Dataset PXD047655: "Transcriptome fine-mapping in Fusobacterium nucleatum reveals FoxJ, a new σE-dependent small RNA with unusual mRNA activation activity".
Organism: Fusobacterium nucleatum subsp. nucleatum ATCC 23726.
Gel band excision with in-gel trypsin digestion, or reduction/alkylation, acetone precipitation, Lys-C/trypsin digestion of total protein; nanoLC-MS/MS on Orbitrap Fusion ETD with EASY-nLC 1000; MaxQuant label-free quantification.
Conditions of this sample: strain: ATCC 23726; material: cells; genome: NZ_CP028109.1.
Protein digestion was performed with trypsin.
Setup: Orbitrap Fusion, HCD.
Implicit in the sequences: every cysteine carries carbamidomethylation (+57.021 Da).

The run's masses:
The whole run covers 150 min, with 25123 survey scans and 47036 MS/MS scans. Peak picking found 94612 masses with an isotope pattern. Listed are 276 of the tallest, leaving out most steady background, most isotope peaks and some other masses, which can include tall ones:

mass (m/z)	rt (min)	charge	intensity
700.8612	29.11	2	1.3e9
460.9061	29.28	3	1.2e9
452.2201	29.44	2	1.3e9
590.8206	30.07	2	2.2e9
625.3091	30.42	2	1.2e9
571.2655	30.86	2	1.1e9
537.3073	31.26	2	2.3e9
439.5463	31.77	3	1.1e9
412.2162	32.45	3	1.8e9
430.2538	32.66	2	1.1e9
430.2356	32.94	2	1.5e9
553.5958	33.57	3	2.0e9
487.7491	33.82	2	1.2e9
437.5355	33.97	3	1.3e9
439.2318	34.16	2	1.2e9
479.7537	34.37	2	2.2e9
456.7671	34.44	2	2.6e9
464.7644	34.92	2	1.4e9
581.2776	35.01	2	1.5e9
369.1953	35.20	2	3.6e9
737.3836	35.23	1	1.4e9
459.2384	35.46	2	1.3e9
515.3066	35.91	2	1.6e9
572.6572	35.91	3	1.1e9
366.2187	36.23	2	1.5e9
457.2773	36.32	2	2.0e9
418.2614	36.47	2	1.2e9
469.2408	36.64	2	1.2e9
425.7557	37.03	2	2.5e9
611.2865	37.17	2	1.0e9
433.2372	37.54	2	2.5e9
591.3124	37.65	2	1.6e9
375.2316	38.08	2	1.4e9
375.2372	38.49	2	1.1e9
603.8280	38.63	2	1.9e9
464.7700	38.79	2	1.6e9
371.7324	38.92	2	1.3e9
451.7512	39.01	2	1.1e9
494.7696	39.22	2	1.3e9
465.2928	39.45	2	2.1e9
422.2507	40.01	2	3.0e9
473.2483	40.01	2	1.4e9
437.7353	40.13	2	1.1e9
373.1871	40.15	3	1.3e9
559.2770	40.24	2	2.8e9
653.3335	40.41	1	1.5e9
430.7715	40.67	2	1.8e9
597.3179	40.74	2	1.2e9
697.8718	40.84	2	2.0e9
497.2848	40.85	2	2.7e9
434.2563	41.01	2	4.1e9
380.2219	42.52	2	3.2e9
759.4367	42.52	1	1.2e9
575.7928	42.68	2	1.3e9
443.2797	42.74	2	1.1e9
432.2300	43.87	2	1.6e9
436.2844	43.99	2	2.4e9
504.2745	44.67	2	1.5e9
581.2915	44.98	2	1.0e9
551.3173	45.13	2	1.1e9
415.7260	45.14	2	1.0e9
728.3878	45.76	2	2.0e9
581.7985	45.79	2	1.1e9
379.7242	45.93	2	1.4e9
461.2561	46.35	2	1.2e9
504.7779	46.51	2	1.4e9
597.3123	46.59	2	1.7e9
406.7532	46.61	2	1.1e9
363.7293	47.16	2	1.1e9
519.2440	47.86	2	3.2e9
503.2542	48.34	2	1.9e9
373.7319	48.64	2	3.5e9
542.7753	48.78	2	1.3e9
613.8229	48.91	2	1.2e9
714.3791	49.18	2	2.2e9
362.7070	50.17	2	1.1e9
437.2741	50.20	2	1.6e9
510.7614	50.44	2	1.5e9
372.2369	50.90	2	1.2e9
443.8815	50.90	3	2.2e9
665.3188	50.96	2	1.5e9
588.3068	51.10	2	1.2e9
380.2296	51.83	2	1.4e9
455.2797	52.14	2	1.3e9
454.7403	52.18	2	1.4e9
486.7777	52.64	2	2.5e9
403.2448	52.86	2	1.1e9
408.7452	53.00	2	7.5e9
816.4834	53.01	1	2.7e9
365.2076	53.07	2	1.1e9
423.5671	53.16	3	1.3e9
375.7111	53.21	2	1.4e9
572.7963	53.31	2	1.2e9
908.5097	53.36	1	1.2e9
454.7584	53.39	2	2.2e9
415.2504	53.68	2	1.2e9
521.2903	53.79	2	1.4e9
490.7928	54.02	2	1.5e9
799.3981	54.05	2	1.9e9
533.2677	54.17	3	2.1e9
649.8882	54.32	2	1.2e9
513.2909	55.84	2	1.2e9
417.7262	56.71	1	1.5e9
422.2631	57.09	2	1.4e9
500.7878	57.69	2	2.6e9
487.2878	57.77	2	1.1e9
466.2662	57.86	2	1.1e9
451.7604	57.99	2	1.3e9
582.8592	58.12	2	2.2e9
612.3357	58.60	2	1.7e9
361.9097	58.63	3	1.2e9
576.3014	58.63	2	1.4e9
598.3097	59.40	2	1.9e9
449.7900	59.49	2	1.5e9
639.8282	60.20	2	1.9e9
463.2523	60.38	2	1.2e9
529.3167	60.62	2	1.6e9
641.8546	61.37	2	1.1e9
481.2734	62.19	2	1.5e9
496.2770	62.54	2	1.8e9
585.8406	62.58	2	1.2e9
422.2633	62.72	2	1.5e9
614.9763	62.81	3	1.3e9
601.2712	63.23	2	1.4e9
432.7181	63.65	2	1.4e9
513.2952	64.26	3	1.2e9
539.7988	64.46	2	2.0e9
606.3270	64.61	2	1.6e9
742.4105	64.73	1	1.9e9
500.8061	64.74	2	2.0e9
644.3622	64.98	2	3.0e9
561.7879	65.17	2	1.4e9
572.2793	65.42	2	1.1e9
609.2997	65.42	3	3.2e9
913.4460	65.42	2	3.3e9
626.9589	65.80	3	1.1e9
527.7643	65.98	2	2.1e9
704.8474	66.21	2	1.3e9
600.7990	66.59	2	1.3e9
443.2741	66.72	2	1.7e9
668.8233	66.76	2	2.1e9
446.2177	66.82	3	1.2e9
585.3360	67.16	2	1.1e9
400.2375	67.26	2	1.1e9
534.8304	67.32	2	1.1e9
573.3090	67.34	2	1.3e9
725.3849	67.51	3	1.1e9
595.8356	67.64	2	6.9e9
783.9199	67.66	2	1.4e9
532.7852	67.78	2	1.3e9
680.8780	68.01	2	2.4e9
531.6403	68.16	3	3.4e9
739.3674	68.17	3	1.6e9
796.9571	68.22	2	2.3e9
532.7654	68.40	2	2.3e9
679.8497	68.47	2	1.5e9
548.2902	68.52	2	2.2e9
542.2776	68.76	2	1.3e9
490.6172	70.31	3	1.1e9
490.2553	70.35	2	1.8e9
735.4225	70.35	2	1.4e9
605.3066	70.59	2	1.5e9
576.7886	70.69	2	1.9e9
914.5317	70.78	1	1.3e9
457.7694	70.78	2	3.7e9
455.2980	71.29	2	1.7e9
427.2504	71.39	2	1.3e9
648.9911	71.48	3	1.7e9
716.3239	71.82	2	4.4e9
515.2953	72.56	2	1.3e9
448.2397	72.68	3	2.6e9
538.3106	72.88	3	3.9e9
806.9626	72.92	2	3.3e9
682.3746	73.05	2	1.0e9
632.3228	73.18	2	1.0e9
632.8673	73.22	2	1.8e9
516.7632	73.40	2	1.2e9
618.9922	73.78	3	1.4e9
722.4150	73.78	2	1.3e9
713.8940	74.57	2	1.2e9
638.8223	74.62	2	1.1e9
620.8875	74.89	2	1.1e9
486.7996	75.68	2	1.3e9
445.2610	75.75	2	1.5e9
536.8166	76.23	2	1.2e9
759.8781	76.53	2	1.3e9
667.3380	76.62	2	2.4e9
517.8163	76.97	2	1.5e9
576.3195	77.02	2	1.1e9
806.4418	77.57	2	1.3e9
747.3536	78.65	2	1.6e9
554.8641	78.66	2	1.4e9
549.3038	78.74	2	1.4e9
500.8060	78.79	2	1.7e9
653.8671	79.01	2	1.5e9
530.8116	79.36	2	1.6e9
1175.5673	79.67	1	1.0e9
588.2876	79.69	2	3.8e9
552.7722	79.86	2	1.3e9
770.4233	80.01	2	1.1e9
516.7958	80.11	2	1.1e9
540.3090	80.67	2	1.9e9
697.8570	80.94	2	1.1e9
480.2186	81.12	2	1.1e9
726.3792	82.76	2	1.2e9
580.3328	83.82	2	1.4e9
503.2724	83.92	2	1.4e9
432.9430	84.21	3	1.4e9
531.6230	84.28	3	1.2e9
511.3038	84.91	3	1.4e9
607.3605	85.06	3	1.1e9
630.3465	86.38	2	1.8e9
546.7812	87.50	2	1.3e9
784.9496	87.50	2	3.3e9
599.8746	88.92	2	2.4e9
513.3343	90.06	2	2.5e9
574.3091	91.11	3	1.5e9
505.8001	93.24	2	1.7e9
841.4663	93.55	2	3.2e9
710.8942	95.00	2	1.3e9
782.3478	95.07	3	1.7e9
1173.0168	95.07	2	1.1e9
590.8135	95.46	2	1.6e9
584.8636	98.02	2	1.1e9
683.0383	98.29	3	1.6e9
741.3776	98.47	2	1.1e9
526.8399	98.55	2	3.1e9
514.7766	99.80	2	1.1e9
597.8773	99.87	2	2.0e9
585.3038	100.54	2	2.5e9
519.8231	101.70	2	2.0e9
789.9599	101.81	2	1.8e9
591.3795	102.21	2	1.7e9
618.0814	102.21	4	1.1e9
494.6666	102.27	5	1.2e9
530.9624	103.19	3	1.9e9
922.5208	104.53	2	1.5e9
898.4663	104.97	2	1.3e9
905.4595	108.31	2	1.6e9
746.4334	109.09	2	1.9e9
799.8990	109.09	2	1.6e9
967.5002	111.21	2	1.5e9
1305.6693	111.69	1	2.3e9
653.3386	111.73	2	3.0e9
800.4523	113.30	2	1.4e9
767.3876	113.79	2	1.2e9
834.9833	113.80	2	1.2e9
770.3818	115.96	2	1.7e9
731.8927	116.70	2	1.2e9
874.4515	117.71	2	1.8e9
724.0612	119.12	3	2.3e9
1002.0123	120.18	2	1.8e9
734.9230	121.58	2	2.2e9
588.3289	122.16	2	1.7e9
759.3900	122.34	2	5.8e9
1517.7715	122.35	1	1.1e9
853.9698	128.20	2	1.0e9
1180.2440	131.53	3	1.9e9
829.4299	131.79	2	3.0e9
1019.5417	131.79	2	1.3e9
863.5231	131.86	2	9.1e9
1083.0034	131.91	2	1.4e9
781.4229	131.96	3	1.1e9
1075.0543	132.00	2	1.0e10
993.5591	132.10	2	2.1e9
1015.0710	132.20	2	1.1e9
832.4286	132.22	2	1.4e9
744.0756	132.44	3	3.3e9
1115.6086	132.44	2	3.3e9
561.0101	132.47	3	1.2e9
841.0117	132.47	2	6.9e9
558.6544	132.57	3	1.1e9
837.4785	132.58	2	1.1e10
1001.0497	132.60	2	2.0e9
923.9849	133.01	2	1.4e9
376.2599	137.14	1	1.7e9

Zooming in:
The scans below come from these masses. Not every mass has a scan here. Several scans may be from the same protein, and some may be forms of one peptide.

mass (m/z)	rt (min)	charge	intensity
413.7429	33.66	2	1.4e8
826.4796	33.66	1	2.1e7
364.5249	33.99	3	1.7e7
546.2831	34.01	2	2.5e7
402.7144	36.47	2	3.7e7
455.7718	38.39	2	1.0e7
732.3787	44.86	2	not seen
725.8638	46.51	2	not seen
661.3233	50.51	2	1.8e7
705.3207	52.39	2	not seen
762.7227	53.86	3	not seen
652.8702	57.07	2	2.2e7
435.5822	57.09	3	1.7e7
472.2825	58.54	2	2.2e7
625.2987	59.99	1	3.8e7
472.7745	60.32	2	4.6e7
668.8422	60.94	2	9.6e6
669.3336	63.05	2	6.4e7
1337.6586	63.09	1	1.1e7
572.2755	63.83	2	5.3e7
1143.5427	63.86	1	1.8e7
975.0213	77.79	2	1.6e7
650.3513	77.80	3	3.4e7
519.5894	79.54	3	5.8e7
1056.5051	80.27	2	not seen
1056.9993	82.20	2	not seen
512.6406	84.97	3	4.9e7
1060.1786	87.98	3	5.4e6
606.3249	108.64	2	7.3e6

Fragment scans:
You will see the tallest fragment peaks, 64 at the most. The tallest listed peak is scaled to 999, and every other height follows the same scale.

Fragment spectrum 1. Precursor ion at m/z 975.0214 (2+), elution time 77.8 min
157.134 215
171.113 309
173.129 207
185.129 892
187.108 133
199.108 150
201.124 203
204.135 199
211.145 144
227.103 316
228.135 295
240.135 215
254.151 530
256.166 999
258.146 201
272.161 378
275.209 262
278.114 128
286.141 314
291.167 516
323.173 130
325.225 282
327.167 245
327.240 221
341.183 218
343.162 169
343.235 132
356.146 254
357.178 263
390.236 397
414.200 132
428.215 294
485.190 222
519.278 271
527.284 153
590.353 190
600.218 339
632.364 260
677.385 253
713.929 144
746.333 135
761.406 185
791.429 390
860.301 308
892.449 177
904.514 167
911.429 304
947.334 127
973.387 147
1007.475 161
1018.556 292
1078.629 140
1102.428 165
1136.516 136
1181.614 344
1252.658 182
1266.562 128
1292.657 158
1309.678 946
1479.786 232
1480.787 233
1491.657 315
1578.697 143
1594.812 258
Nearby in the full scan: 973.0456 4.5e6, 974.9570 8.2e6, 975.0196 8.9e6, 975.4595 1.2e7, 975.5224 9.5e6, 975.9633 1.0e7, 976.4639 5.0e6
Matches:
* LAAVDGIGAYNINSSLDKK (0.99)
Source protein: Autotransporter beta-domain protein (HMPREF0397_0697, D5RBW2)
Explained peaks: 275.209 [y2], 390.236 [y3], 590.353 [y5], 677.385 [y6], 791.429 [y7], 904.514 [y8], 1018.556 [y9], 1181.614 [y10], 1252.658 [y11], 1309.678 [y12], 1479.786 [y14], 1594.812 [y15], 185.129 [b2], 256.166 [b3], 527.284 [b6], 1292.657 [y12-NH3], 157.134 [a2], 228.135 [int. GIG], 286.141 [int. AVD], 343.162 [int. AVDG], 357.178 [int. AAVD], 1480.787 [y14 M+1]

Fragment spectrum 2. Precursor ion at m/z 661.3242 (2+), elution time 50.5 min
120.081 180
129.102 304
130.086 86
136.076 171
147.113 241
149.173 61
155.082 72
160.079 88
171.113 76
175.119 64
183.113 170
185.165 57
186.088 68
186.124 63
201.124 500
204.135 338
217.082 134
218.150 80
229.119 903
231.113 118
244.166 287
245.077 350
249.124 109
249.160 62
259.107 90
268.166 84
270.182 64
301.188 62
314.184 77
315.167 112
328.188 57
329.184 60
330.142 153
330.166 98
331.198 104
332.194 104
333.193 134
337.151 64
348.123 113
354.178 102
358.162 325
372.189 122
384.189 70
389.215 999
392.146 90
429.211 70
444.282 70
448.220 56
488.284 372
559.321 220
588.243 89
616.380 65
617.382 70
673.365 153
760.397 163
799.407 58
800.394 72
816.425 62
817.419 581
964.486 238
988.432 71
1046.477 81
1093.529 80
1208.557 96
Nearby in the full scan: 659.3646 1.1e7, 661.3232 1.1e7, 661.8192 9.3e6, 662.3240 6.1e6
Matches:
* IDEFGSNAVGQGK (0.99)
Source protein: Autotransporter beta-domain protein (HMPREF0397_0697, D5RBW2)
Explained peaks: 147.113 [y1], 204.135 [y2], 332.194 [y3], 389.215 [y4], 488.284 [y5], 559.321 [y6], 673.365 [y7], 760.397 [y8], 817.419 [y9], 964.486 [y10], 1093.529 [y11], 1208.557 [y12], 229.119 [b2], 358.162 [b3], 129.102 [y1-H2O], 130.086 [y1-NH3], 186.124 [y2-H2O], 314.184 [y3-H2O], 315.167 [y3-NH3], 372.189 [y4-NH3], 799.407 [y9-H2O], 800.394 [y9-NH3], 201.124 [a2], 330.166 [a3], 171.113 [int. AV], 186.088 [int. NA], 217.082 [int. DE-CO], 245.077 [int. DE], 330.142 [int. GSNA], 392.146 [int. DEF], 120.081 [immonium F]

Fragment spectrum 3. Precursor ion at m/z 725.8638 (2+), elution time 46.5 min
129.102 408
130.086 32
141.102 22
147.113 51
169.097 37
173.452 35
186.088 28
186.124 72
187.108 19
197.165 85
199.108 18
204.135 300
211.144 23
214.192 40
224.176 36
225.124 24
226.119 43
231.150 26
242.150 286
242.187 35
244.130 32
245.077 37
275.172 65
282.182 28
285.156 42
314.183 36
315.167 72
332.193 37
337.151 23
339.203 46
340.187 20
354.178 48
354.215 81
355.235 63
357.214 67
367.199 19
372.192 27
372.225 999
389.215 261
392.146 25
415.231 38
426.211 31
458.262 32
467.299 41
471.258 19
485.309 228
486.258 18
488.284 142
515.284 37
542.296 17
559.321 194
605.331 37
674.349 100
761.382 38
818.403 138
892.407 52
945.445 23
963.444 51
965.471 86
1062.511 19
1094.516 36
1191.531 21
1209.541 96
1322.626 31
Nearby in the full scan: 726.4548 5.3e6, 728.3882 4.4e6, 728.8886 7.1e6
Against scan 2, the neutral mass is about 129.08 Da heavier. The peaks in common include that scan's y1, y2, y3, y4, y5 and y6.
Matches:
* KIDEFGSN[+0.9840]AVGQGK (0.99)
Source protein: Autotransporter beta-domain protein (HMPREF0397_0697, D5RBW2)
Explained peaks: 147.113 [y1], 204.135 [y2], 332.193 [y3], 389.215 [y4], 488.284 [y5], 559.321 [y6], 674.349 [y7], 761.382 [y8], 818.403 [y9], 965.471 [y10], 1094.516 [y11], 1209.541 [y12], 1322.626 [y13], 242.187 [b2], 357.214 [b3], 486.258 [b4], 892.407 [b8], 963.444 [b9], 1062.511 [b10], 129.102 [y1-H2O], 130.086 [y1-NH3], 186.124 [y2-H2O], 187.108 [y2-NH3], 314.183 [y3-H2O], 315.167 [y3-NH3], 372.192 [y4-NH3], 471.258 [y5-NH3], 542.296 [y6-NH3], 1191.531 [y12-H2O], 224.176 [b2-H2O], 339.203 [b3-H2O], 340.187 [b3-NH3], 214.192 [a2], 458.262 [a4], 186.088 [int. GQ], 245.077 [int. DE], 285.156 [int. VGQ], 392.146 [int. DEF]

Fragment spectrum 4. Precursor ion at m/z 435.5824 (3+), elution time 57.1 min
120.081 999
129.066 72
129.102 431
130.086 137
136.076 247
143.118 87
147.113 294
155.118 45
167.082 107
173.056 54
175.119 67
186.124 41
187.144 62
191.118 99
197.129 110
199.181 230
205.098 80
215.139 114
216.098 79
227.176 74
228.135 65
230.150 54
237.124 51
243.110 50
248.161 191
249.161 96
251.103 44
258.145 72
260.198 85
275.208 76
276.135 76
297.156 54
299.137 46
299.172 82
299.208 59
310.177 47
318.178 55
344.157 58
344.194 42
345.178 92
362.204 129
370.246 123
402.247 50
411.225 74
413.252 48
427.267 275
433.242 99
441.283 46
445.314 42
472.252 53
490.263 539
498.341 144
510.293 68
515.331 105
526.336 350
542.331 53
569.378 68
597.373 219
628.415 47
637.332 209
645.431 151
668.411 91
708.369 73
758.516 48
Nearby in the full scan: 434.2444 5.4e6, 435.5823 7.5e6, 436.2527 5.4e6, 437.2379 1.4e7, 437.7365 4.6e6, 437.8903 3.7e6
Matches:
* KGIAGVAAFGANTK (0.99)
Source protein: Autotransporter beta-domain protein (HMPREF0397_0697, D5RBW2)
Explained peaks: 147.113 [y1], 248.161 [y2], 362.204 [y3], 433.242 [y4], 490.263 [y5], 637.332 [y6], 708.369 [y7], 186.124 [b2], 299.208 [b3], 370.246 [b4], 427.267 [b5], 526.336 [b6], 597.373 [b7], 668.411 [b8], 129.102 [y1-H2O], 130.086 [y1-NH3], 230.150 [y2-H2O], 344.194 [y3-H2O], 345.178 [y3-NH3], 472.252 [y5-H2O], 237.124 [y5-NH3 2+], 498.341 [a6], 569.378 [a7], 129.066 [int. AG], 205.098 [int. FG], 216.098 [int. NT], 228.135 [int. AGV], 243.110 [int. GAN], 276.135 [int. AFG], 299.172 [int. GIAG], 344.157 [int. GANT], 120.081 [immonium F]

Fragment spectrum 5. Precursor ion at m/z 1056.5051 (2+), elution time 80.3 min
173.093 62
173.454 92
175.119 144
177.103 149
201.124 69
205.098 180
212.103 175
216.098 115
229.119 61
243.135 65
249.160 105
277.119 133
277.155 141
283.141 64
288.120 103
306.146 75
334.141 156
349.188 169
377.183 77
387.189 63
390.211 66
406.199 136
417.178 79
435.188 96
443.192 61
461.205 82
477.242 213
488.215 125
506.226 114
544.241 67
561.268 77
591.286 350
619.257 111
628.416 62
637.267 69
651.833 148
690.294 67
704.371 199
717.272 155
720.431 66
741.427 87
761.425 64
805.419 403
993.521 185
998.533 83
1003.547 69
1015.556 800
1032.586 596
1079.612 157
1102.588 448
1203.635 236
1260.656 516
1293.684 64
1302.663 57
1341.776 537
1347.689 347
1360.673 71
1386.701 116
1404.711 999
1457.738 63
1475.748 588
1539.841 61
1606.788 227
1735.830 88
Matches:
* ATGFEMAGSGTSPITLNSNTR (0.99)
Source protein: Autotransporter beta-domain protein (HMPREF0397_0697, D5RBW2)
Explained peaks: 175.119 [y1], 390.211 [y3], 477.242 [y4], 591.286 [y5], 704.371 [y6], 805.419 [y7], 1015.556 [y9], 1102.588 [y10], 1203.635 [y11], 1260.656 [y12], 1347.689 [y13], 1404.711 [y14], 1475.748 [y15], 1606.788 [y16], 1735.830 [y17], 173.093 [b2], 377.183 [b4], 506.226 [b5], 637.267 [b6], 998.533 [y9-NH3], 1386.701 [y14-H2O], 1457.738 [y15-H2O], 212.103 [b3-H2O], 488.215 [b5-H2O], 619.257 [b6-H2O], 690.294 [b7-H2O], 349.188 [a4], 177.103 [int. GF-CO], 205.098 [int. GF], 216.098 [int. NT], 277.119 [int. FE], 306.146 [int. TGF], 334.141 [int. GFE], 435.188 [int. TGFE]

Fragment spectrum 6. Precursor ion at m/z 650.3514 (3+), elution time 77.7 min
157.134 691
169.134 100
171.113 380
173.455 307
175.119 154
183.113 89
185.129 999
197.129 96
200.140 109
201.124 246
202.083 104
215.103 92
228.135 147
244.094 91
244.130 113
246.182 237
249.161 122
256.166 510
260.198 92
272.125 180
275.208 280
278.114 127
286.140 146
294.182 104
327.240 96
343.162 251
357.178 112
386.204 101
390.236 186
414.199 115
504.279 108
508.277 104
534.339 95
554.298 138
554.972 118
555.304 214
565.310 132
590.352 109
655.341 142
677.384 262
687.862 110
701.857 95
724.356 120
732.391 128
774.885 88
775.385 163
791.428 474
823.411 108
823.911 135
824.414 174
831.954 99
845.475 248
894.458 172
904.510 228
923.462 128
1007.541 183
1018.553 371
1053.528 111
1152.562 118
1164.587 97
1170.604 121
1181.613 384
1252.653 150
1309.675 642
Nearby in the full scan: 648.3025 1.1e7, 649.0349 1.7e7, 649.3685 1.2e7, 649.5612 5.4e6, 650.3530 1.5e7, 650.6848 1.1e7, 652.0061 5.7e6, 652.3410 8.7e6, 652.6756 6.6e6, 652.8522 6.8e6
The same neutral mass as scan 1, in a different charge state and at about the same time. Shared peaks include that scan's y5, y6, y7, y8, y9, y10, y11 and y12.
Matches:
* LAAVDGIGAYNINSSLDKK (0.99)
Source protein: Autotransporter beta-domain protein (HMPREF0397_0697, D5RBW2)
Explained peaks: 275.208 [y2], 390.236 [y3], 590.352 [y5], 677.384 [y6], 791.428 [y7], 904.510 [y8], 1018.553 [y9], 1181.613 [y10], 1252.653 [y11], 1309.675 [y12], 655.341 [y12 2+], 185.129 [b2], 256.166 [b3], 1164.587 [y10-NH3], 157.134 [a2], 171.113 [int. AV], 183.113 [int. SL-H2O], 200.140 [int. NI-CO], 201.124 [int. SL], 202.083 [int. NS], 215.103 [int. VD], 228.135 [int. NI], 244.130 [int. DK], 272.125 [int. VDG], 278.114 [int. YN], 286.140 [int. AVD], 343.162 [int. AVDG], 357.178 [int. AAVD]

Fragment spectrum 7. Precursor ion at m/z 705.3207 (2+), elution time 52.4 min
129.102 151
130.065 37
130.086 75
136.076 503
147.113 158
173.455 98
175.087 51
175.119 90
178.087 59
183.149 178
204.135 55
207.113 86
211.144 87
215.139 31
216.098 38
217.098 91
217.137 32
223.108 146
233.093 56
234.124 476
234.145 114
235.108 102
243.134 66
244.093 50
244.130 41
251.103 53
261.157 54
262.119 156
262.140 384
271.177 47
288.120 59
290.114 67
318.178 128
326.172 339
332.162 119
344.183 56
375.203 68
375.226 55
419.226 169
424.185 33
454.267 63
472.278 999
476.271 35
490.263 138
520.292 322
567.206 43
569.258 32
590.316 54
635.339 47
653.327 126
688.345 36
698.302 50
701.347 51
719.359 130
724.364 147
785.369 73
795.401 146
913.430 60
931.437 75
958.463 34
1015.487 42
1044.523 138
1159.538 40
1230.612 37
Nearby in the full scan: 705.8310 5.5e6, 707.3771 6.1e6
Matches:
* YSGSGYAAYATGGGK (0.99)
Source protein: Autotransporter beta-domain protein (HMPREF0397_0697, D5RBW2)
Explained peaks: 147.113 [y1], 204.135 [y2], 261.157 [y3], 318.178 [y4], 419.226 [y5], 490.263 [y6], 653.327 [y7], 724.364 [y8], 795.401 [y9], 958.463 [y10], 1015.487 [y11], 1159.538 [y13], 251.103 [b2], 129.102 [y1-H2O], 130.086 [y1-NH3], 244.130 [y3-NH3], 233.093 [b2-H2O], 290.114 [b3-H2O], 223.108 [a2], 216.098 [int. TGG], 136.076 [immonium Y]

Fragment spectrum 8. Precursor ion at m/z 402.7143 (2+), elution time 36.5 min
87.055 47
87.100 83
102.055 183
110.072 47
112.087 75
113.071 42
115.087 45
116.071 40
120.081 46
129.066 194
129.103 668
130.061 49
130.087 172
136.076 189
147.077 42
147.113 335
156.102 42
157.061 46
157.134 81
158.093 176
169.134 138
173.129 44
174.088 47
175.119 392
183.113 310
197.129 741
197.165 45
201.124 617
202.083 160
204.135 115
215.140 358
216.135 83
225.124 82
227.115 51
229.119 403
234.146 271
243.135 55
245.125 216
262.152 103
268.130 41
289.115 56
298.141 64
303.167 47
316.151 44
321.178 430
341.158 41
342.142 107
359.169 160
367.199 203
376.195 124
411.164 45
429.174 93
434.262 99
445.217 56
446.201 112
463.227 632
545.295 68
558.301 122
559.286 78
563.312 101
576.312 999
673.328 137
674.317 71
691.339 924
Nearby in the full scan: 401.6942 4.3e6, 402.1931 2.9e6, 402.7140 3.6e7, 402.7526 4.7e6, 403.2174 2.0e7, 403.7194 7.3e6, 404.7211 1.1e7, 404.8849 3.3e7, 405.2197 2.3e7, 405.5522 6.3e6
Matches:
* IDLSNSR (0.99)
Source protein: Autotransporter beta-domain protein (HMPREF0397_0697, D5RBW2)
Explained peaks: 175.119 [y1], 262.152 [y2], 376.195 [y3], 463.227 [y4], 576.312 [y5], 691.339 [y6], 229.119 [b2], 158.093 [y1-NH3], 245.125 [y2-NH3], 359.169 [y3-NH3], 445.217 [y4-H2O], 446.201 [y4-NH3], 558.301 [y5-H2O], 559.286 [y5-NH3], 673.328 [y6-H2O], 674.317 [y6-NH3], 201.124 [a2], 174.088 [int. SN-CO], 202.083 [int. SN], 289.115 [int. SNS], 298.141 [int. DLS-H2O], 316.151 [int. DLS], 87.055 [immonium N], 112.087 [immonium R-NH3]

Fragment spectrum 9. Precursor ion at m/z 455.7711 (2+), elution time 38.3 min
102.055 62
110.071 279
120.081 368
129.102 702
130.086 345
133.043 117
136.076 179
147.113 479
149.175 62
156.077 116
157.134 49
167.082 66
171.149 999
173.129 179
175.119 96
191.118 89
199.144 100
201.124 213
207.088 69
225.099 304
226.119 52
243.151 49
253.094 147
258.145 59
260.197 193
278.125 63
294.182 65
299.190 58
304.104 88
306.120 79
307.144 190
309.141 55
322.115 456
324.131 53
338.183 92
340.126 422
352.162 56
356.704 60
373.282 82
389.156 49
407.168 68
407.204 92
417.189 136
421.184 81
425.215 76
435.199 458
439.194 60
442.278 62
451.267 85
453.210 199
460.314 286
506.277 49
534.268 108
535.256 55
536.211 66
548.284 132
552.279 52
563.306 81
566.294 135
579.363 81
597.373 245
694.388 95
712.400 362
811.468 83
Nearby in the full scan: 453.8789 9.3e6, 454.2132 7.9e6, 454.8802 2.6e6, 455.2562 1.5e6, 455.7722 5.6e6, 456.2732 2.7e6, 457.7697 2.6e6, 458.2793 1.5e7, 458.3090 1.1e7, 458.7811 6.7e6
Matches:
* VVN[+0.9840]HSILK (0.99)
Source protein: Autotransporter beta-domain protein (HMPREF0397_0697, D5RBW2)
Explained peaks: 147.113 [y1], 260.197 [y2], 373.282 [y3], 460.314 [y4], 597.373 [y5], 299.190 [y5 2+], 712.400 [y6], 356.704 [y6 2+], 811.468 [y7], 199.144 [b2], 226.119 [b4 2+], 129.102 [y1-H2O], 130.086 [y1-NH3], 579.363 [y5-H2O], 694.388 [y6-H2O], 171.149 [a2], 322.115 [int. N[+0.9840]HS-H2O], 338.183 [int. HSI], 340.126 [int. N[+0.9840]HS], 352.162 [int. VN[+0.9840]H], 439.194 [int. VN[+0.9840]HS], 451.267 [int. HSIL], 453.210 [int. N[+0.9840]HSI], 110.071 [immonium H]

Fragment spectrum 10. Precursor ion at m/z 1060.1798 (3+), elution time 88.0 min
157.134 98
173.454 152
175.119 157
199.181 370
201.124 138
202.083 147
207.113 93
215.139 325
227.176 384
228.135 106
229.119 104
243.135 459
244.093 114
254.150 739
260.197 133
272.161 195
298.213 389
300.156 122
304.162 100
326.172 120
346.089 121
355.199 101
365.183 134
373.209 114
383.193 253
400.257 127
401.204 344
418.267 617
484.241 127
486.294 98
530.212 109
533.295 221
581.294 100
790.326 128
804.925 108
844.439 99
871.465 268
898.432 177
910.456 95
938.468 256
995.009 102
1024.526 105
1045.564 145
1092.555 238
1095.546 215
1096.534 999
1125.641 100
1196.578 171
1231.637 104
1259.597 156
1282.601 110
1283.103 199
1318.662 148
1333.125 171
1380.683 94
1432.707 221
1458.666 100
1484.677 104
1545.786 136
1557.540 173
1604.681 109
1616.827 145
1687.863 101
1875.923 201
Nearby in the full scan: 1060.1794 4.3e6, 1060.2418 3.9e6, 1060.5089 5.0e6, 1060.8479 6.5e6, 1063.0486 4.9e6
Matches:
* GTIELTGDSDSNIGMAALNSGEIRNEN[+0.9840]GTIK (0.99)
Source protein: Autotransporter beta-domain protein (HMPREF0397_0697, D5RBW2)
Explained peaks: 260.197 [y2], 418.267 [y4], 533.295 [y5], 1045.564 [y9], 1231.637 [y11], 1318.662 [y12], 1432.707 [y13], 1545.786 [y14], 1616.827 [y15], 1687.863 [y16], 844.439 [y16 2+], 1875.923 [y18], 938.468 [y18 2+], 995.009 [y19 2+], 1095.546 [y21 2+], 1196.578 [y23 2+], 1282.601 [y25 2+], 1333.125 [y26 2+], 272.161 [b3], 401.204 [b4], 400.257 [y4-H2O], 201.124 [y4-NH3 2+], 254.150 [b3-H2O], 383.193 [b4-H2O], 373.209 [a4], 202.083 [int. SN], 215.139 [int. TI], 228.135 [int. NI], 243.135 [int. IE], 244.093 [int. NE], 300.156 [int. GEI], 1283.103 [y25 2+ M+1]

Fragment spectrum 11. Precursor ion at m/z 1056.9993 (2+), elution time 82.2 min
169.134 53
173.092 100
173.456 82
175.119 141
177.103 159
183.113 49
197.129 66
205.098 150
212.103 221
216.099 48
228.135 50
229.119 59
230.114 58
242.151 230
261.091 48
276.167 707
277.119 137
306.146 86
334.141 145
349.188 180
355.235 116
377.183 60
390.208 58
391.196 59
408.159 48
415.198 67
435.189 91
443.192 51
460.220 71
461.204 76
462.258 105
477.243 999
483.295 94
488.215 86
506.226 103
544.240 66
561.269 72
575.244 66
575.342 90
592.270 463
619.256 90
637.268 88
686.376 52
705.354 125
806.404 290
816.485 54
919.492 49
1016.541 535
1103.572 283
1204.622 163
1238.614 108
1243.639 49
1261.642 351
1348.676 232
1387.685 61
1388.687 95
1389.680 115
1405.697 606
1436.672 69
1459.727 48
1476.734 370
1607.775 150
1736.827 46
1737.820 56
Relative to scan 5, the neutral mass is about 0.99 Da heavier. Shared peaks include scan 5's b2, b4, b5, b6, y1, y3 and y4. Shifted by that mass: scan 5's y5 to 592.270, y6 to 705.354, y7 to 806.404, y9 to 1016.541, y10 to 1103.572.
Matches:
* ATGFEMAGSGTSPITLN[+0.9840]SNTR (0.65)
* ATGFEMAGSGTSPITLNSN[+0.9840]TR (0.35)
Source protein: Autotransporter beta-domain protein (HMPREF0397_0697, D5RBW2)
Explained peaks for the first candidate: 175.119 [y1], 276.167 [y2], 390.208 [y3], 477.243 [y4], 592.270 [y5], 705.354 [y6], 806.404 [y7], 919.492 [y8], 1016.541 [y9], 1103.572 [y10], 1204.622 [y11], 1261.642 [y12], 1348.676 [y13], 1405.697 [y14], 1476.734 [y15], 1607.775 [y16], 1736.827 [y17], 173.092 [b2], 230.114 [b3], 377.183 [b4], 506.226 [b5], 637.268 [b6], 460.220 [y4-NH3], 575.244 [y5-NH3], 1243.639 [y12-H2O], 1387.685 [y14-H2O], 212.103 [b3-H2O], 488.215 [b5-H2O], 619.256 [b6-H2O], 349.188 [a4], 177.103 [int. GF-CO], 205.098 [int. GF], 216.099 [int. NT], 229.119 [int. LN[+0.9840]], 261.091 [int. EM], 277.119 [int. FE], 306.146 [int. TGF], 334.141 [int. GFE], 408.159 [int. FEM], 435.189 [int. TGFE], 1388.687 [y14-H2O M+1], 1389.680 [y14-H2O M+2], 1737.820 [y17 M+1]

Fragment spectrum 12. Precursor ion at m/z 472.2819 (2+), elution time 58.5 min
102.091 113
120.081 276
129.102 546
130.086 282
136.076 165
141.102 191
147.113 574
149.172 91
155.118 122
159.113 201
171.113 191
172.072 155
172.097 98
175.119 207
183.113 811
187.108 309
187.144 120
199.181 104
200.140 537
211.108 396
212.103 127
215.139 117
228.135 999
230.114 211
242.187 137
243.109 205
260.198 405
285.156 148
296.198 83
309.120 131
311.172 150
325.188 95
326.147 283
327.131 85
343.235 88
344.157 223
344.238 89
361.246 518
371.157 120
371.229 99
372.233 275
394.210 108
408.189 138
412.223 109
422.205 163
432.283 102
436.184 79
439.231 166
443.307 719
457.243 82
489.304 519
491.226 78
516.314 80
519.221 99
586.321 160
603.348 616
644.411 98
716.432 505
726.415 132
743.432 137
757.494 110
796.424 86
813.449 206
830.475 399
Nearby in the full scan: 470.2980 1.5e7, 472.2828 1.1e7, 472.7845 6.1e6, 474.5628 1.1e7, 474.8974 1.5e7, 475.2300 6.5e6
Matches:
* INLNGATLK (0.99)
Source protein: Autotransporter beta-domain protein (HMPREF0397_0697, D5RBW2)
Explained peaks: 147.113 [y1], 260.198 [y2], 361.246 [y3], 432.283 [y4], 489.304 [y5], 603.348 [y6], 716.432 [y7], 830.475 [y8], 228.135 [b2], 129.102 [y1-H2O], 130.086 [y1-NH3], 242.187 [y2-H2O], 343.235 [y3-H2O], 586.321 [y6-NH3], 813.449 [y8-NH3], 211.108 [b2-NH3], 200.140 [a2], 172.072 [int. NG], 187.144 [int. TL-CO], 212.103 [int. GAT-H2O], 215.139 [int. TL], 230.114 [int. GAT], 243.109 [int. NGA], 285.156 [int. LNG], 344.157 [int. NGAT]

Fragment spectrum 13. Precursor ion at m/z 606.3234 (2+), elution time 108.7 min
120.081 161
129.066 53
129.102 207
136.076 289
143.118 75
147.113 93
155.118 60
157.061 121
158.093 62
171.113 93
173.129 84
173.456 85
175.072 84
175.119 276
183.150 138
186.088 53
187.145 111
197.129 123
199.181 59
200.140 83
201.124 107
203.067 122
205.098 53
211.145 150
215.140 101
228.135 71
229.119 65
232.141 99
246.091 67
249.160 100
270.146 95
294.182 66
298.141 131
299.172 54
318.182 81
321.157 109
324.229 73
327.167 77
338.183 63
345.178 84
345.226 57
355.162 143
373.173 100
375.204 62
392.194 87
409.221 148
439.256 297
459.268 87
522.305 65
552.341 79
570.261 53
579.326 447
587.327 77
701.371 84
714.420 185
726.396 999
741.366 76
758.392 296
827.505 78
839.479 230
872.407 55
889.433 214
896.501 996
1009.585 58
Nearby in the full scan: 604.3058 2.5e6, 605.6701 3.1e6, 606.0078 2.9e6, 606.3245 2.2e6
Matches:
* N[+0.9840]SIGIFGIAYR (0.98)
Source protein: Autotransporter beta-domain protein (HMPREF0397_0697, D5RBW2)
Explained peaks: 175.119 [y1], 338.183 [y2], 409.221 [y3], 522.305 [y4], 579.326 [y5], 726.396 [y6], 839.479 [y7], 896.501 [y8], 1009.585 [y9], 203.067 [b2], 373.173 [b4], 158.093 [y1-NH3], 321.157 [y2-NH3], 392.194 [y3-NH3], 298.141 [b3-H2O], 355.162 [b4-H2O], 175.072 [a2], 345.178 [a4], 143.118 [int. IG-CO], 171.113 [int. IG], 173.129 [int. SI-CO], 201.124 [int. SI], 205.098 [int. FG], 318.182 [int. GIF], 375.204 [int. GIFG], 120.081 [immonium F], 136.076 [immonium Y]

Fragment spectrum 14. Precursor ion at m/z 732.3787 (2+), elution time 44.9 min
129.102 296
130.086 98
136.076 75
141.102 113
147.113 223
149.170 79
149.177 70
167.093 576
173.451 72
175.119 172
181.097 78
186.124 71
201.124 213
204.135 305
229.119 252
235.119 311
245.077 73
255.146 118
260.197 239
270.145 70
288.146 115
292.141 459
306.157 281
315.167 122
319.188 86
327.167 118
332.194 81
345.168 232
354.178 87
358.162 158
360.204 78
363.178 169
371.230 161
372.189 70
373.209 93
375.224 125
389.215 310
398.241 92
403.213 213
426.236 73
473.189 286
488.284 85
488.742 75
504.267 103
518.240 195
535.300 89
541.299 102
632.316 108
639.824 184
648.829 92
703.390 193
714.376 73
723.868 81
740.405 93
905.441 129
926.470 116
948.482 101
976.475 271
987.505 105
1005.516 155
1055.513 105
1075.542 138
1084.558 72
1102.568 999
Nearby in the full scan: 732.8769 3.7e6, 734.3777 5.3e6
Matches:
* KID[+14.0157]EFGSNAVGQGK (0.45)
* K[+14.0157]IDEFGSNAVGQGK (0.35)
Source protein: Autotransporter beta-domain protein (HMPREF0397_0697, D5RBW2), if the peptide is right
Explained peaks for the first candidate: 147.113 [y1], 204.135 [y2], 332.194 [y3], 389.215 [y4], 488.284 [y5], 371.230 [b3], 905.441 [b8], 976.475 [b9], 488.742 [b9 2+], 1075.542 [b10], 129.102 [y1-H2O], 130.086 [y1-NH3], 186.124 [y2-H2O], 315.167 [y3-NH3], 372.189 [y4-NH3], 948.482 [a9], 723.868 [precursor-NH3 2+]

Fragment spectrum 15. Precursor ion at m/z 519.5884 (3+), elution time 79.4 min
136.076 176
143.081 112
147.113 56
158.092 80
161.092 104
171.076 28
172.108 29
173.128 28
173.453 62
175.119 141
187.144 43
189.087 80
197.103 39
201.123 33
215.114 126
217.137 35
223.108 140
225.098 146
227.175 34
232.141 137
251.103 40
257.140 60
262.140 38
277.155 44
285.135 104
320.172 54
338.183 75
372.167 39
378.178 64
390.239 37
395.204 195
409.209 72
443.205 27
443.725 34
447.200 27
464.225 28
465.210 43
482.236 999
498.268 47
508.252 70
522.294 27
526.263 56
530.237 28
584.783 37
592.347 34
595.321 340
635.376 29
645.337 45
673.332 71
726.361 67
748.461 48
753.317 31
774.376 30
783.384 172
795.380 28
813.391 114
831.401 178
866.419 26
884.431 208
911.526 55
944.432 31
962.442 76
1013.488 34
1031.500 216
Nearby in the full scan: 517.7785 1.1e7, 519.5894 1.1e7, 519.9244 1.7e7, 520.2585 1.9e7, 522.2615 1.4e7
Matches:
* STLSHFTGMISYGR (0.99)
Source protein: Autotransporter beta-domain protein (HMPREF0397_0697, D5RBW2)
Explained peaks: 175.119 [y1], 232.141 [y2], 395.204 [y3], 482.236 [y4], 595.321 [y5], 726.361 [y6], 783.384 [y7], 884.431 [y8], 1031.500 [y9], 584.783 [y10 2+], 189.087 [b2], 526.263 [b5], 673.332 [b6], 774.376 [b7], 831.401 [b8], 962.442 [b9], 158.092 [y1-NH3], 215.114 [y2-NH3], 378.178 [y3-NH3], 464.225 [y4-H2O], 465.210 [y4-NH3], 866.419 [y8-H2O], 1013.488 [y9-H2O], 171.076 [b2-H2O], 508.252 [b5-H2O], 813.391 [b8-H2O], 944.432 [b9-H2O], 161.092 [a2], 498.268 [a5], 645.337 [a6], 173.128 [int. LS-CO], 197.103 [int. SH-CO], 201.123 [int. LS], 223.108 [int. SY-CO], 225.098 [int. SH], 251.103 [int. SY], 257.140 [int. HF-CO], 285.135 [int. HF], 320.172 [int. LSH-H2O], 338.183 [int. LSH], 372.167 [int. SHF], 443.205 [int. HFTG], 136.076 [immonium Y]

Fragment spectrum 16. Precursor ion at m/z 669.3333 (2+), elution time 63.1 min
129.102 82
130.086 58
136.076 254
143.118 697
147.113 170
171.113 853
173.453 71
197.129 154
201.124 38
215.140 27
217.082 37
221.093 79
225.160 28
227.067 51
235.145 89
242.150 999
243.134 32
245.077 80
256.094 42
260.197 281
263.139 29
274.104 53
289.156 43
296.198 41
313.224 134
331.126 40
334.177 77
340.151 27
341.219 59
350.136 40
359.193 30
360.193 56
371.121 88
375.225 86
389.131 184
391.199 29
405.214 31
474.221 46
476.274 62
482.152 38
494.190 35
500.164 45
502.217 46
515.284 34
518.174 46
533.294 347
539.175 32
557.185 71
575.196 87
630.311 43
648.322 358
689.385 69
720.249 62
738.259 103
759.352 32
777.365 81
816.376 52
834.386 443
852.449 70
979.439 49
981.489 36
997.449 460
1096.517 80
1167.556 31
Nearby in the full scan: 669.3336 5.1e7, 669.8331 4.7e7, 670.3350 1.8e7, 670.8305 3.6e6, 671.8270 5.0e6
Matches:
* GLAVYGEN[+0.9840]GTDIK (0.99)
Source protein: Autotransporter beta-domain protein (HMPREF0397_0697, D5RBW2)
Explained peaks: 147.113 [y1], 260.197 [y2], 375.225 [y3], 476.274 [y4], 533.294 [y5], 648.322 [y6], 777.365 [y7], 834.386 [y8], 997.449 [y9], 1096.517 [y10], 1167.556 [y11], 171.113 [b2], 242.150 [b3], 341.219 [b4], 129.102 [y1-H2O], 130.086 [y1-NH3], 515.284 [y5-H2O], 630.311 [y6-H2O], 759.352 [y7-H2O], 816.376 [y8-H2O], 979.439 [y9-H2O], 143.118 [a2], 313.224 [a4], 217.082 [int. TD], 221.093 [int. YG], 227.067 [int. EN[+0.9840]-H2O], 235.145 [int. VY-CO], 245.077 [int. EN[+0.9840]], 256.094 [int. N[+0.9840]GT-H2O], 263.139 [int. VY], 274.104 [int. N[+0.9840]GT], 334.177 [int. AVY], 350.136 [int. YGE], 389.131 [int. N[+0.9840]GTD], 391.199 [int. AVYG], 136.076 [immonium Y]

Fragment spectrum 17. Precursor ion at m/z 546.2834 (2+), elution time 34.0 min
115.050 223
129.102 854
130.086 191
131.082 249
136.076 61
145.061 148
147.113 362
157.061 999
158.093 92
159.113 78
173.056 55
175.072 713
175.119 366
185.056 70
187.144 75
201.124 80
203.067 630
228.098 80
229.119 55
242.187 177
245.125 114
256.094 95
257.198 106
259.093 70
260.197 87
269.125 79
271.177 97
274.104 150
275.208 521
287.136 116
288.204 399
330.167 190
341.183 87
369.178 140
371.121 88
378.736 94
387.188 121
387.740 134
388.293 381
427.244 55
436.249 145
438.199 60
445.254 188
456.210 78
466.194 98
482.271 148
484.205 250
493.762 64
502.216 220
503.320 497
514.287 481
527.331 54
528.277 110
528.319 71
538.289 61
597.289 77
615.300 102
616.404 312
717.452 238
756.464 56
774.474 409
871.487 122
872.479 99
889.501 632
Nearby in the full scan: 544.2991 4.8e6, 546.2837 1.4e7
Matches:
* SDN[+0.9840]GTIDIKK (0.99)
Source protein: Autotransporter beta-domain protein (HMPREF0397_0697, D5RBW2)
Explained peaks: 147.113 [y1], 275.208 [y2], 388.293 [y3], 503.320 [y4], 616.404 [y5], 717.452 [y6], 774.474 [y7], 387.740 [y7 2+], 889.501 [y8], 445.254 [y8 2+], 203.067 [b2], 129.102 [y1-H2O], 130.086 [y1-NH3], 257.198 [y2-H2O], 756.464 [y7-H2O], 378.736 [y7-H2O 2+], 871.487 [y8-H2O], 872.479 [y8-NH3], 436.249 [y8-H2O 2+], 493.762 [y9-H2O 2+], 185.056 [b2-H2O], 175.072 [a2], 145.061 [int. N[+0.9840]G-CO], 173.056 [int. N[+0.9840]G], 201.124 [int. ID-CO], 229.119 [int. ID], 242.187 [int. IK], 256.094 [int. N[+0.9840]GT-H2O], 274.104 [int. N[+0.9840]GT], 330.167 [int. TID], 387.188 [int. N[+0.9840]GTI]

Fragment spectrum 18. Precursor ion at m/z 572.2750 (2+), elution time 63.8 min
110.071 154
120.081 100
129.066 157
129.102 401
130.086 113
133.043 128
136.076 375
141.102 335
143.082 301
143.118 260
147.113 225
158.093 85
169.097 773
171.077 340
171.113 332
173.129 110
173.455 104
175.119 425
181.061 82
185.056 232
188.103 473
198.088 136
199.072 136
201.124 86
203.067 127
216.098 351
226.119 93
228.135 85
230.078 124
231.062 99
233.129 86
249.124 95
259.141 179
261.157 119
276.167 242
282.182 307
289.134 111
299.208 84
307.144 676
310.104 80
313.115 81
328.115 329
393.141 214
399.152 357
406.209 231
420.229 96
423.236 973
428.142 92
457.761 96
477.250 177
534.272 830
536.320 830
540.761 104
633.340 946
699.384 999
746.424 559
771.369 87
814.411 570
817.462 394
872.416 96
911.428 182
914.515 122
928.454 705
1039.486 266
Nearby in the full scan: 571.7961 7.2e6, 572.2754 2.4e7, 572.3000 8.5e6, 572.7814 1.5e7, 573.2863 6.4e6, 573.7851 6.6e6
Matches:
* NTNDYIFTR (0.99)
Source protein: Autotransporter beta-domain protein (HMPREF0397_0697, D5RBW2)
Explained peaks: 175.119 [y1], 276.167 [y2], 423.236 [y3], 536.320 [y4], 699.384 [y5], 814.411 [y6], 928.454 [y7], 216.098 [b2], 158.093 [y1-NH3], 259.141 [y2-NH3], 406.209 [y3-NH3], 911.428 [y7-NH3], 198.088 [b2-H2O], 199.072 [b2-NH3], 313.115 [b3-NH3], 428.142 [b4-NH3], 188.103 [a2], 393.141 [int. NDY], 120.081 [immonium F], 136.076 [immonium Y]
Probable second peptide in the scan: DDPAIVGGLCK [z=2] - 147.113 [y1], 231.062 [b2], 307.144 [y2], 328.115 [b3], 399.152 [b4], 420.229 [y3], 477.250 [y4], 534.272 [y5], 633.340 [y6], 746.424 [y7], 817.462 [y8], 914.515 [y9]

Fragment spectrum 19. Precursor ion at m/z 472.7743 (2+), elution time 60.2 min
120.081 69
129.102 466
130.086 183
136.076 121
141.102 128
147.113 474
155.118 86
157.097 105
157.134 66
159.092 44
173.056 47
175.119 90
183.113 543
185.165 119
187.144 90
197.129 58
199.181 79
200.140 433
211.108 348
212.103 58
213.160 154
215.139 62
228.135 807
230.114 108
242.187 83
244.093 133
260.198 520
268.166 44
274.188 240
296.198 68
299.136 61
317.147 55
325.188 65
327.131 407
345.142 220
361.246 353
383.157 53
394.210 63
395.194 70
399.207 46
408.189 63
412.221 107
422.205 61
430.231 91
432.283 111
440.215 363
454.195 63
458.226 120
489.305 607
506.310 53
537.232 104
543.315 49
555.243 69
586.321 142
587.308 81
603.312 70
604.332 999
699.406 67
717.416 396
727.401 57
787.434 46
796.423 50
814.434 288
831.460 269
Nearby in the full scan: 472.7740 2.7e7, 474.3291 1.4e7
Relative to scan 12, the neutral mass is about 0.98 Da heavier. The peaks in common include that scan's b2, y1, y2, y3, y4 and y5. Shifted by that mass: that scan's y6 to 604.332, y7 to 717.416, y8 to 831.460.
Matches:
* INLN[+0.9840]GATLK (0.99)
Source protein: Autotransporter beta-domain protein (HMPREF0397_0697, D5RBW2)
Explained peaks: 147.113 [y1], 260.198 [y2], 361.246 [y3], 432.283 [y4], 489.305 [y5], 604.332 [y6], 717.416 [y7], 831.460 [y8], 228.135 [b2], 129.102 [y1-H2O], 130.086 [y1-NH3], 242.187 [y2-H2O], 586.321 [y6-H2O], 587.308 [y6-NH3], 699.406 [y7-H2O], 814.434 [y8-NH3], 211.108 [b2-NH3], 200.140 [a2], 173.056 [int. N[+0.9840]G], 187.144 [int. TL-CO], 197.129 [int. TL-H2O], 212.103 [int. GAT-H2O], 215.139 [int. TL], 230.114 [int. GAT], 244.093 [int. N[+0.9840]GA], 345.142 [int. N[+0.9840]GAT]

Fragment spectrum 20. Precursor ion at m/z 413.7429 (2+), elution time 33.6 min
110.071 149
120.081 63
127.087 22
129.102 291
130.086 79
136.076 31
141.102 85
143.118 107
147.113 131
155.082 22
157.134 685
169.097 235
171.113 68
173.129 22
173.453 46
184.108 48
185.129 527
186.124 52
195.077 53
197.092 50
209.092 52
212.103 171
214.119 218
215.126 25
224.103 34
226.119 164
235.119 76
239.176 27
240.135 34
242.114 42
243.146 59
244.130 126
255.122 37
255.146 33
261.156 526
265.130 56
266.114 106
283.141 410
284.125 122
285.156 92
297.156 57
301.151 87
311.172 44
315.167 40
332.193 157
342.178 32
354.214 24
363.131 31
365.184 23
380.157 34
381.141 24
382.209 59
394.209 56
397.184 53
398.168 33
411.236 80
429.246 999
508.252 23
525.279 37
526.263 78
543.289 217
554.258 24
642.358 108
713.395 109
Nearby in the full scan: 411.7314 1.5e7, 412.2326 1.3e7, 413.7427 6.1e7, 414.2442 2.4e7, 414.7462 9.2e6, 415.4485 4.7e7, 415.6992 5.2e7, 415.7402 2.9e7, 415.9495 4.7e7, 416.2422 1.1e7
Matches:
* LAVNPANK (0.99)
Source protein: Autotransporter beta-domain protein (HMPREF0397_0697, D5RBW2)
Explained peaks: 147.113 [y1], 261.156 [y2], 332.193 [y3], 429.246 [y4], 215.126 [y4 2+], 543.289 [y5], 642.358 [y6], 713.395 [y7], 185.129 [b2], 129.102 [y1-H2O], 130.086 [y1-NH3], 243.146 [y2-H2O], 244.130 [y2-NH3], 315.167 [y3-NH3], 411.236 [y4-H2O], 526.263 [y5-NH3], 157.134 [a2], 141.102 [int. PA-CO], 143.118 [int. AV-CO], 169.097 [int. PA], 171.113 [int. AV], 184.108 [int. NP-CO], 186.124 [int. VN-CO], 212.103 [int. NP], 214.119 [int. VN], 283.141 [int. NPA], 285.156 [int. AVN], 311.172 [int. VNP], 382.209 [int. AVNP], 397.184 [int. NPAN]

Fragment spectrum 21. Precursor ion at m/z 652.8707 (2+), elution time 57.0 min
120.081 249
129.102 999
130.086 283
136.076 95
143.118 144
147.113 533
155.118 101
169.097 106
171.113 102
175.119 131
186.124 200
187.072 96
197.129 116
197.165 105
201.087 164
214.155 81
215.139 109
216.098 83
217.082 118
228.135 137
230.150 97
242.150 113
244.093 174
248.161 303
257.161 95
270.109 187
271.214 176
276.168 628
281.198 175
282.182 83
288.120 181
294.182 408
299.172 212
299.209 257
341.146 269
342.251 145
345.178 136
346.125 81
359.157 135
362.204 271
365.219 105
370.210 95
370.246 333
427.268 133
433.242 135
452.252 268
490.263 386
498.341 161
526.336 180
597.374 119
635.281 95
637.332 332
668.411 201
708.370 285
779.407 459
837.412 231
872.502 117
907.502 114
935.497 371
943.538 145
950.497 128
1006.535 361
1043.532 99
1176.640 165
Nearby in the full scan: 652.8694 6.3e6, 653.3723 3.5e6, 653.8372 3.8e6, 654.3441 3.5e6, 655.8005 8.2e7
The same neutral mass as scan 4, at another charge and at about the same time. The peaks in common include scan 4's b8, y1, y2, y3, y4, y5, y6 and y7.
Matches:
* KGIAGVAAFGANTK (0.99)
Source protein: Autotransporter beta-domain protein (HMPREF0397_0697, D5RBW2)
Explained peaks: 147.113 [y1], 248.161 [y2], 362.204 [y3], 433.242 [y4], 490.263 [y5], 637.332 [y6], 708.370 [y7], 779.407 [y8], 935.497 [y10], 1006.535 [y11], 1176.640 [y13], 186.124 [b2], 299.209 [b3], 370.246 [b4], 427.268 [b5], 526.336 [b6], 597.374 [b7], 668.411 [b8], 872.502 [b10], 943.538 [b11], 129.102 [y1-H2O], 130.086 [y1-NH3], 230.150 [y2-H2O], 345.178 [y3-NH3], 169.097 [b2-NH3], 281.198 [b3-H2O], 282.182 [b3-NH3], 271.214 [a3], 342.251 [a4], 498.341 [a6], 143.118 [int. GI-CO], 171.113 [int. GI], 216.098 [int. NT], 228.135 [int. AGV], 242.150 [int. GIA], 299.172 [int. GIAG], 120.081 [immonium F]

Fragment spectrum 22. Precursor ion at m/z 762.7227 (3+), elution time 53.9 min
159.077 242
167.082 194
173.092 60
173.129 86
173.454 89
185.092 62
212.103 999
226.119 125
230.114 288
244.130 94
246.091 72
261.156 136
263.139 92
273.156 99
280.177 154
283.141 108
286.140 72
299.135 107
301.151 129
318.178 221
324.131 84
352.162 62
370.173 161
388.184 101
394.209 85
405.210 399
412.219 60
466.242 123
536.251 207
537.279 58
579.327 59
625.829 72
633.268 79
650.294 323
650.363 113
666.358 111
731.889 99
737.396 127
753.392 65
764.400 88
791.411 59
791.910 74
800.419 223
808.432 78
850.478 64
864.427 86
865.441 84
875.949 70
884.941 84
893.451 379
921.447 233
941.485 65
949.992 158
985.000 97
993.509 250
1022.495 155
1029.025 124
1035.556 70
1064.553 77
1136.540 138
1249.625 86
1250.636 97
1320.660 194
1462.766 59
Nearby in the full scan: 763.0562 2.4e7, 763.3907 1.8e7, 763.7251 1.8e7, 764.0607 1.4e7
Matches:
* GTAASLGEHK[+14.0157]ALNTGTINMSGNK (0.90)
Source protein: Autotransporter beta-domain protein (HMPREF0397_0697, D5RBW2)
Explained peaks: 261.156 [y2], 318.178 [y3], 405.210 [y4], 536.251 [y5], 650.294 [y6], 864.427 [y8], 921.447 [y9], 1022.495 [y10], 1136.540 [y11], 1249.625 [y12], 1320.660 [y13], 1462.766 [y14], 731.889 [y14 2+], 800.419 [y15 2+], 893.451 [y17 2+], 949.992 [y18 2+], 993.509 [y19 2+], 1029.025 [y20 2+], 1064.553 [y21 2+], 159.077 [b2], 230.114 [b3], 301.151 [b4], 388.184 [b5], 941.485 [b19 2+], 985.000 [b20 2+], 244.130 [y2-NH3], 633.268 [y6-NH3], 791.411 [y15-H2O 2+], 791.910 [y15-NH3 2+], 884.941 [y17-NH3 2+], 212.103 [b3-H2O], 283.141 [b4-H2O], 370.173 [b5-H2O], 753.392 [b16-H2O 2+], 273.156 [a4], 173.092 [int. TA], 246.091 [int. NM], 280.177 [int. HK[+14.0157]], 324.131 [int. GEH], 466.242 [int. GEHK[+14.0157]], 1250.636 [y12 M+1]

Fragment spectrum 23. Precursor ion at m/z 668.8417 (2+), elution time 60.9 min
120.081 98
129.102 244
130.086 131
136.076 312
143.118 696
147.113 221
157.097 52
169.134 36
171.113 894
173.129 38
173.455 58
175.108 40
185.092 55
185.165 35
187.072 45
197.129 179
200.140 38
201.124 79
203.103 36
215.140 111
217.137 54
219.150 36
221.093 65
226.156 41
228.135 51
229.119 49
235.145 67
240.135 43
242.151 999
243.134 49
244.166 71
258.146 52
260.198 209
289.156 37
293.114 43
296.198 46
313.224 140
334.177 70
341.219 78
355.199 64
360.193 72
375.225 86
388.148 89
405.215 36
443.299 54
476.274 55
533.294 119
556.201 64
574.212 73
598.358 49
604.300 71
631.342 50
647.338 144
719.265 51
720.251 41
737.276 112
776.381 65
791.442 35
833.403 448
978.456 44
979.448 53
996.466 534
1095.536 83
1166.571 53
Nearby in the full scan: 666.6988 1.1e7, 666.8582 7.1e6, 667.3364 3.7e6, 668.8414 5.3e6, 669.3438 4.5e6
Relative to scan 16, this peptide measures about 0.98 Da lighter. Shared peaks include that scan's b2, b3, b4, y1, y2, y3, y4 and y5. Moved by the same mass: scan 16's y6 to 647.338, y7 to 776.381, y8 to 833.403, y9 to 996.466, y10 to 1095.536.
Matches:
* GLAVYGENGTDIK (0.99)
Source protein: Autotransporter beta-domain protein (HMPREF0397_0697, D5RBW2)
Explained peaks: 147.113 [y1], 260.198 [y2], 375.225 [y3], 476.274 [y4], 533.294 [y5], 647.338 [y6], 776.381 [y7], 833.403 [y8], 996.466 [y9], 1095.536 [y10], 1166.571 [y11], 171.113 [b2], 242.151 [b3], 341.219 [b4], 129.102 [y1-H2O], 130.086 [y1-NH3], 978.456 [y9-H2O], 979.448 [y9-NH3], 143.118 [a2], 313.224 [a4], 187.072 [int. GE], 201.124 [int. DI-CO], 221.093 [int. YG], 229.119 [int. DI], 334.177 [int. AVY], 388.148 [int. NGTD], 136.076 [immonium Y]

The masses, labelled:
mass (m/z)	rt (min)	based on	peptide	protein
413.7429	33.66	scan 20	LAVNPANK	Autotransporter beta-domain protein (D5RBW2)
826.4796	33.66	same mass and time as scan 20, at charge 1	LAVNPANK	Autotransporter beta-domain protein (D5RBW2)
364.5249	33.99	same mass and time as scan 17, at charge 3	SDN[+0.9840]GTIDIKK	Autotransporter beta-domain protein (D5RBW2)
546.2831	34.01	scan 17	SDN[+0.9840]GTIDIKK	Autotransporter beta-domain protein (D5RBW2)
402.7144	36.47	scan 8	IDLSNSR	Autotransporter beta-domain protein (D5RBW2)
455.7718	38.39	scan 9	VVN[+0.9840]HSILK	Autotransporter beta-domain protein (D5RBW2)
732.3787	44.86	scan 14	KID[+14.0157]EFGSNAVGQGK (only a guess)	Autotransporter beta-domain protein (D5RBW2), if the peptide is right
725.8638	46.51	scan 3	KIDEFGSN[+0.9840]AVGQGK	Autotransporter beta-domain protein (D5RBW2)
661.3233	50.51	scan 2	IDEFGSNAVGQGK	Autotransporter beta-domain protein (D5RBW2)
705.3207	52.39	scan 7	YSGSGYAAYATGGGK	Autotransporter beta-domain protein (D5RBW2)
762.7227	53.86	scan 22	GTAASLGEHK[+14.0157]ALNTGTINMSGNK	Autotransporter beta-domain protein (D5RBW2)
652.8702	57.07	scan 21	KGIAGVAAFGANTK	Autotransporter beta-domain protein (D5RBW2)
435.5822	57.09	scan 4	KGIAGVAAFGANTK	Autotransporter beta-domain protein (D5RBW2)
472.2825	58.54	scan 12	INLNGATLK	Autotransporter beta-domain protein (D5RBW2)
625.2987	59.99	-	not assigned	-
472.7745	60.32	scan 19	INLN[+0.9840]GATLK	Autotransporter beta-domain protein (D5RBW2)
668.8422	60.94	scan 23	GLAVYGENGTDIK	Autotransporter beta-domain protein (D5RBW2)
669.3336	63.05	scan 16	GLAVYGEN[+0.9840]GTDIK	Autotransporter beta-domain protein (D5RBW2)
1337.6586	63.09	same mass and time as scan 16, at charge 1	GLAVYGEN[+0.9840]GTDIK	Autotransporter beta-domain protein (D5RBW2)
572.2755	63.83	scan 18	NTNDYIFTR	Autotransporter beta-domain protein (D5RBW2)
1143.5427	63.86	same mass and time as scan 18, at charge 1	NTNDYIFTR	Autotransporter beta-domain protein (D5RBW2)
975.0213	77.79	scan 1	LAAVDGIGAYNINSSLDKK	Autotransporter beta-domain protein (D5RBW2)
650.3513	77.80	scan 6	LAAVDGIGAYNINSSLDKK	Autotransporter beta-domain protein (D5RBW2)
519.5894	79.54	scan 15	STLSHFTGMISYGR	Autotransporter beta-domain protein (D5RBW2)
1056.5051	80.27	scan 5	ATGFEMAGSGTSPITLNSNTR	Autotransporter beta-domain protein (D5RBW2)
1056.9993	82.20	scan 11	ATGFEMAGSGTSPITLN[+0.9840]SNTR (site uncertain)	Autotransporter beta-domain protein (D5RBW2)
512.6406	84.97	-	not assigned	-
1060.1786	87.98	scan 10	GTIELTGDSDSNIGMAALNSGEIRNEN[+0.9840]GTIK	Autotransporter beta-domain protein (D5RBW2)
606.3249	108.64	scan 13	N[+0.9840]SIGIFGIAYR	Autotransporter beta-domain protein (D5RBW2)

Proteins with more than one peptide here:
- Scans 1, 2, 3, 4, 5, 6, 7, 8, 9, 10, 11, 12, 13, 15, 16, 17, 18, 19, 20, 21, 22 and 23: 17 peptides of Autotransporter beta-domain protein (HMPREF0397_0697, D5RBW2). These scans cover residues 675-684, 706-727, 739-769, 857-869, 879-923, 930-950, 999-1034, 1160-1170, 1178-1191 and 1217-1239 of its 2214 residues. Scan 14 may belong here too.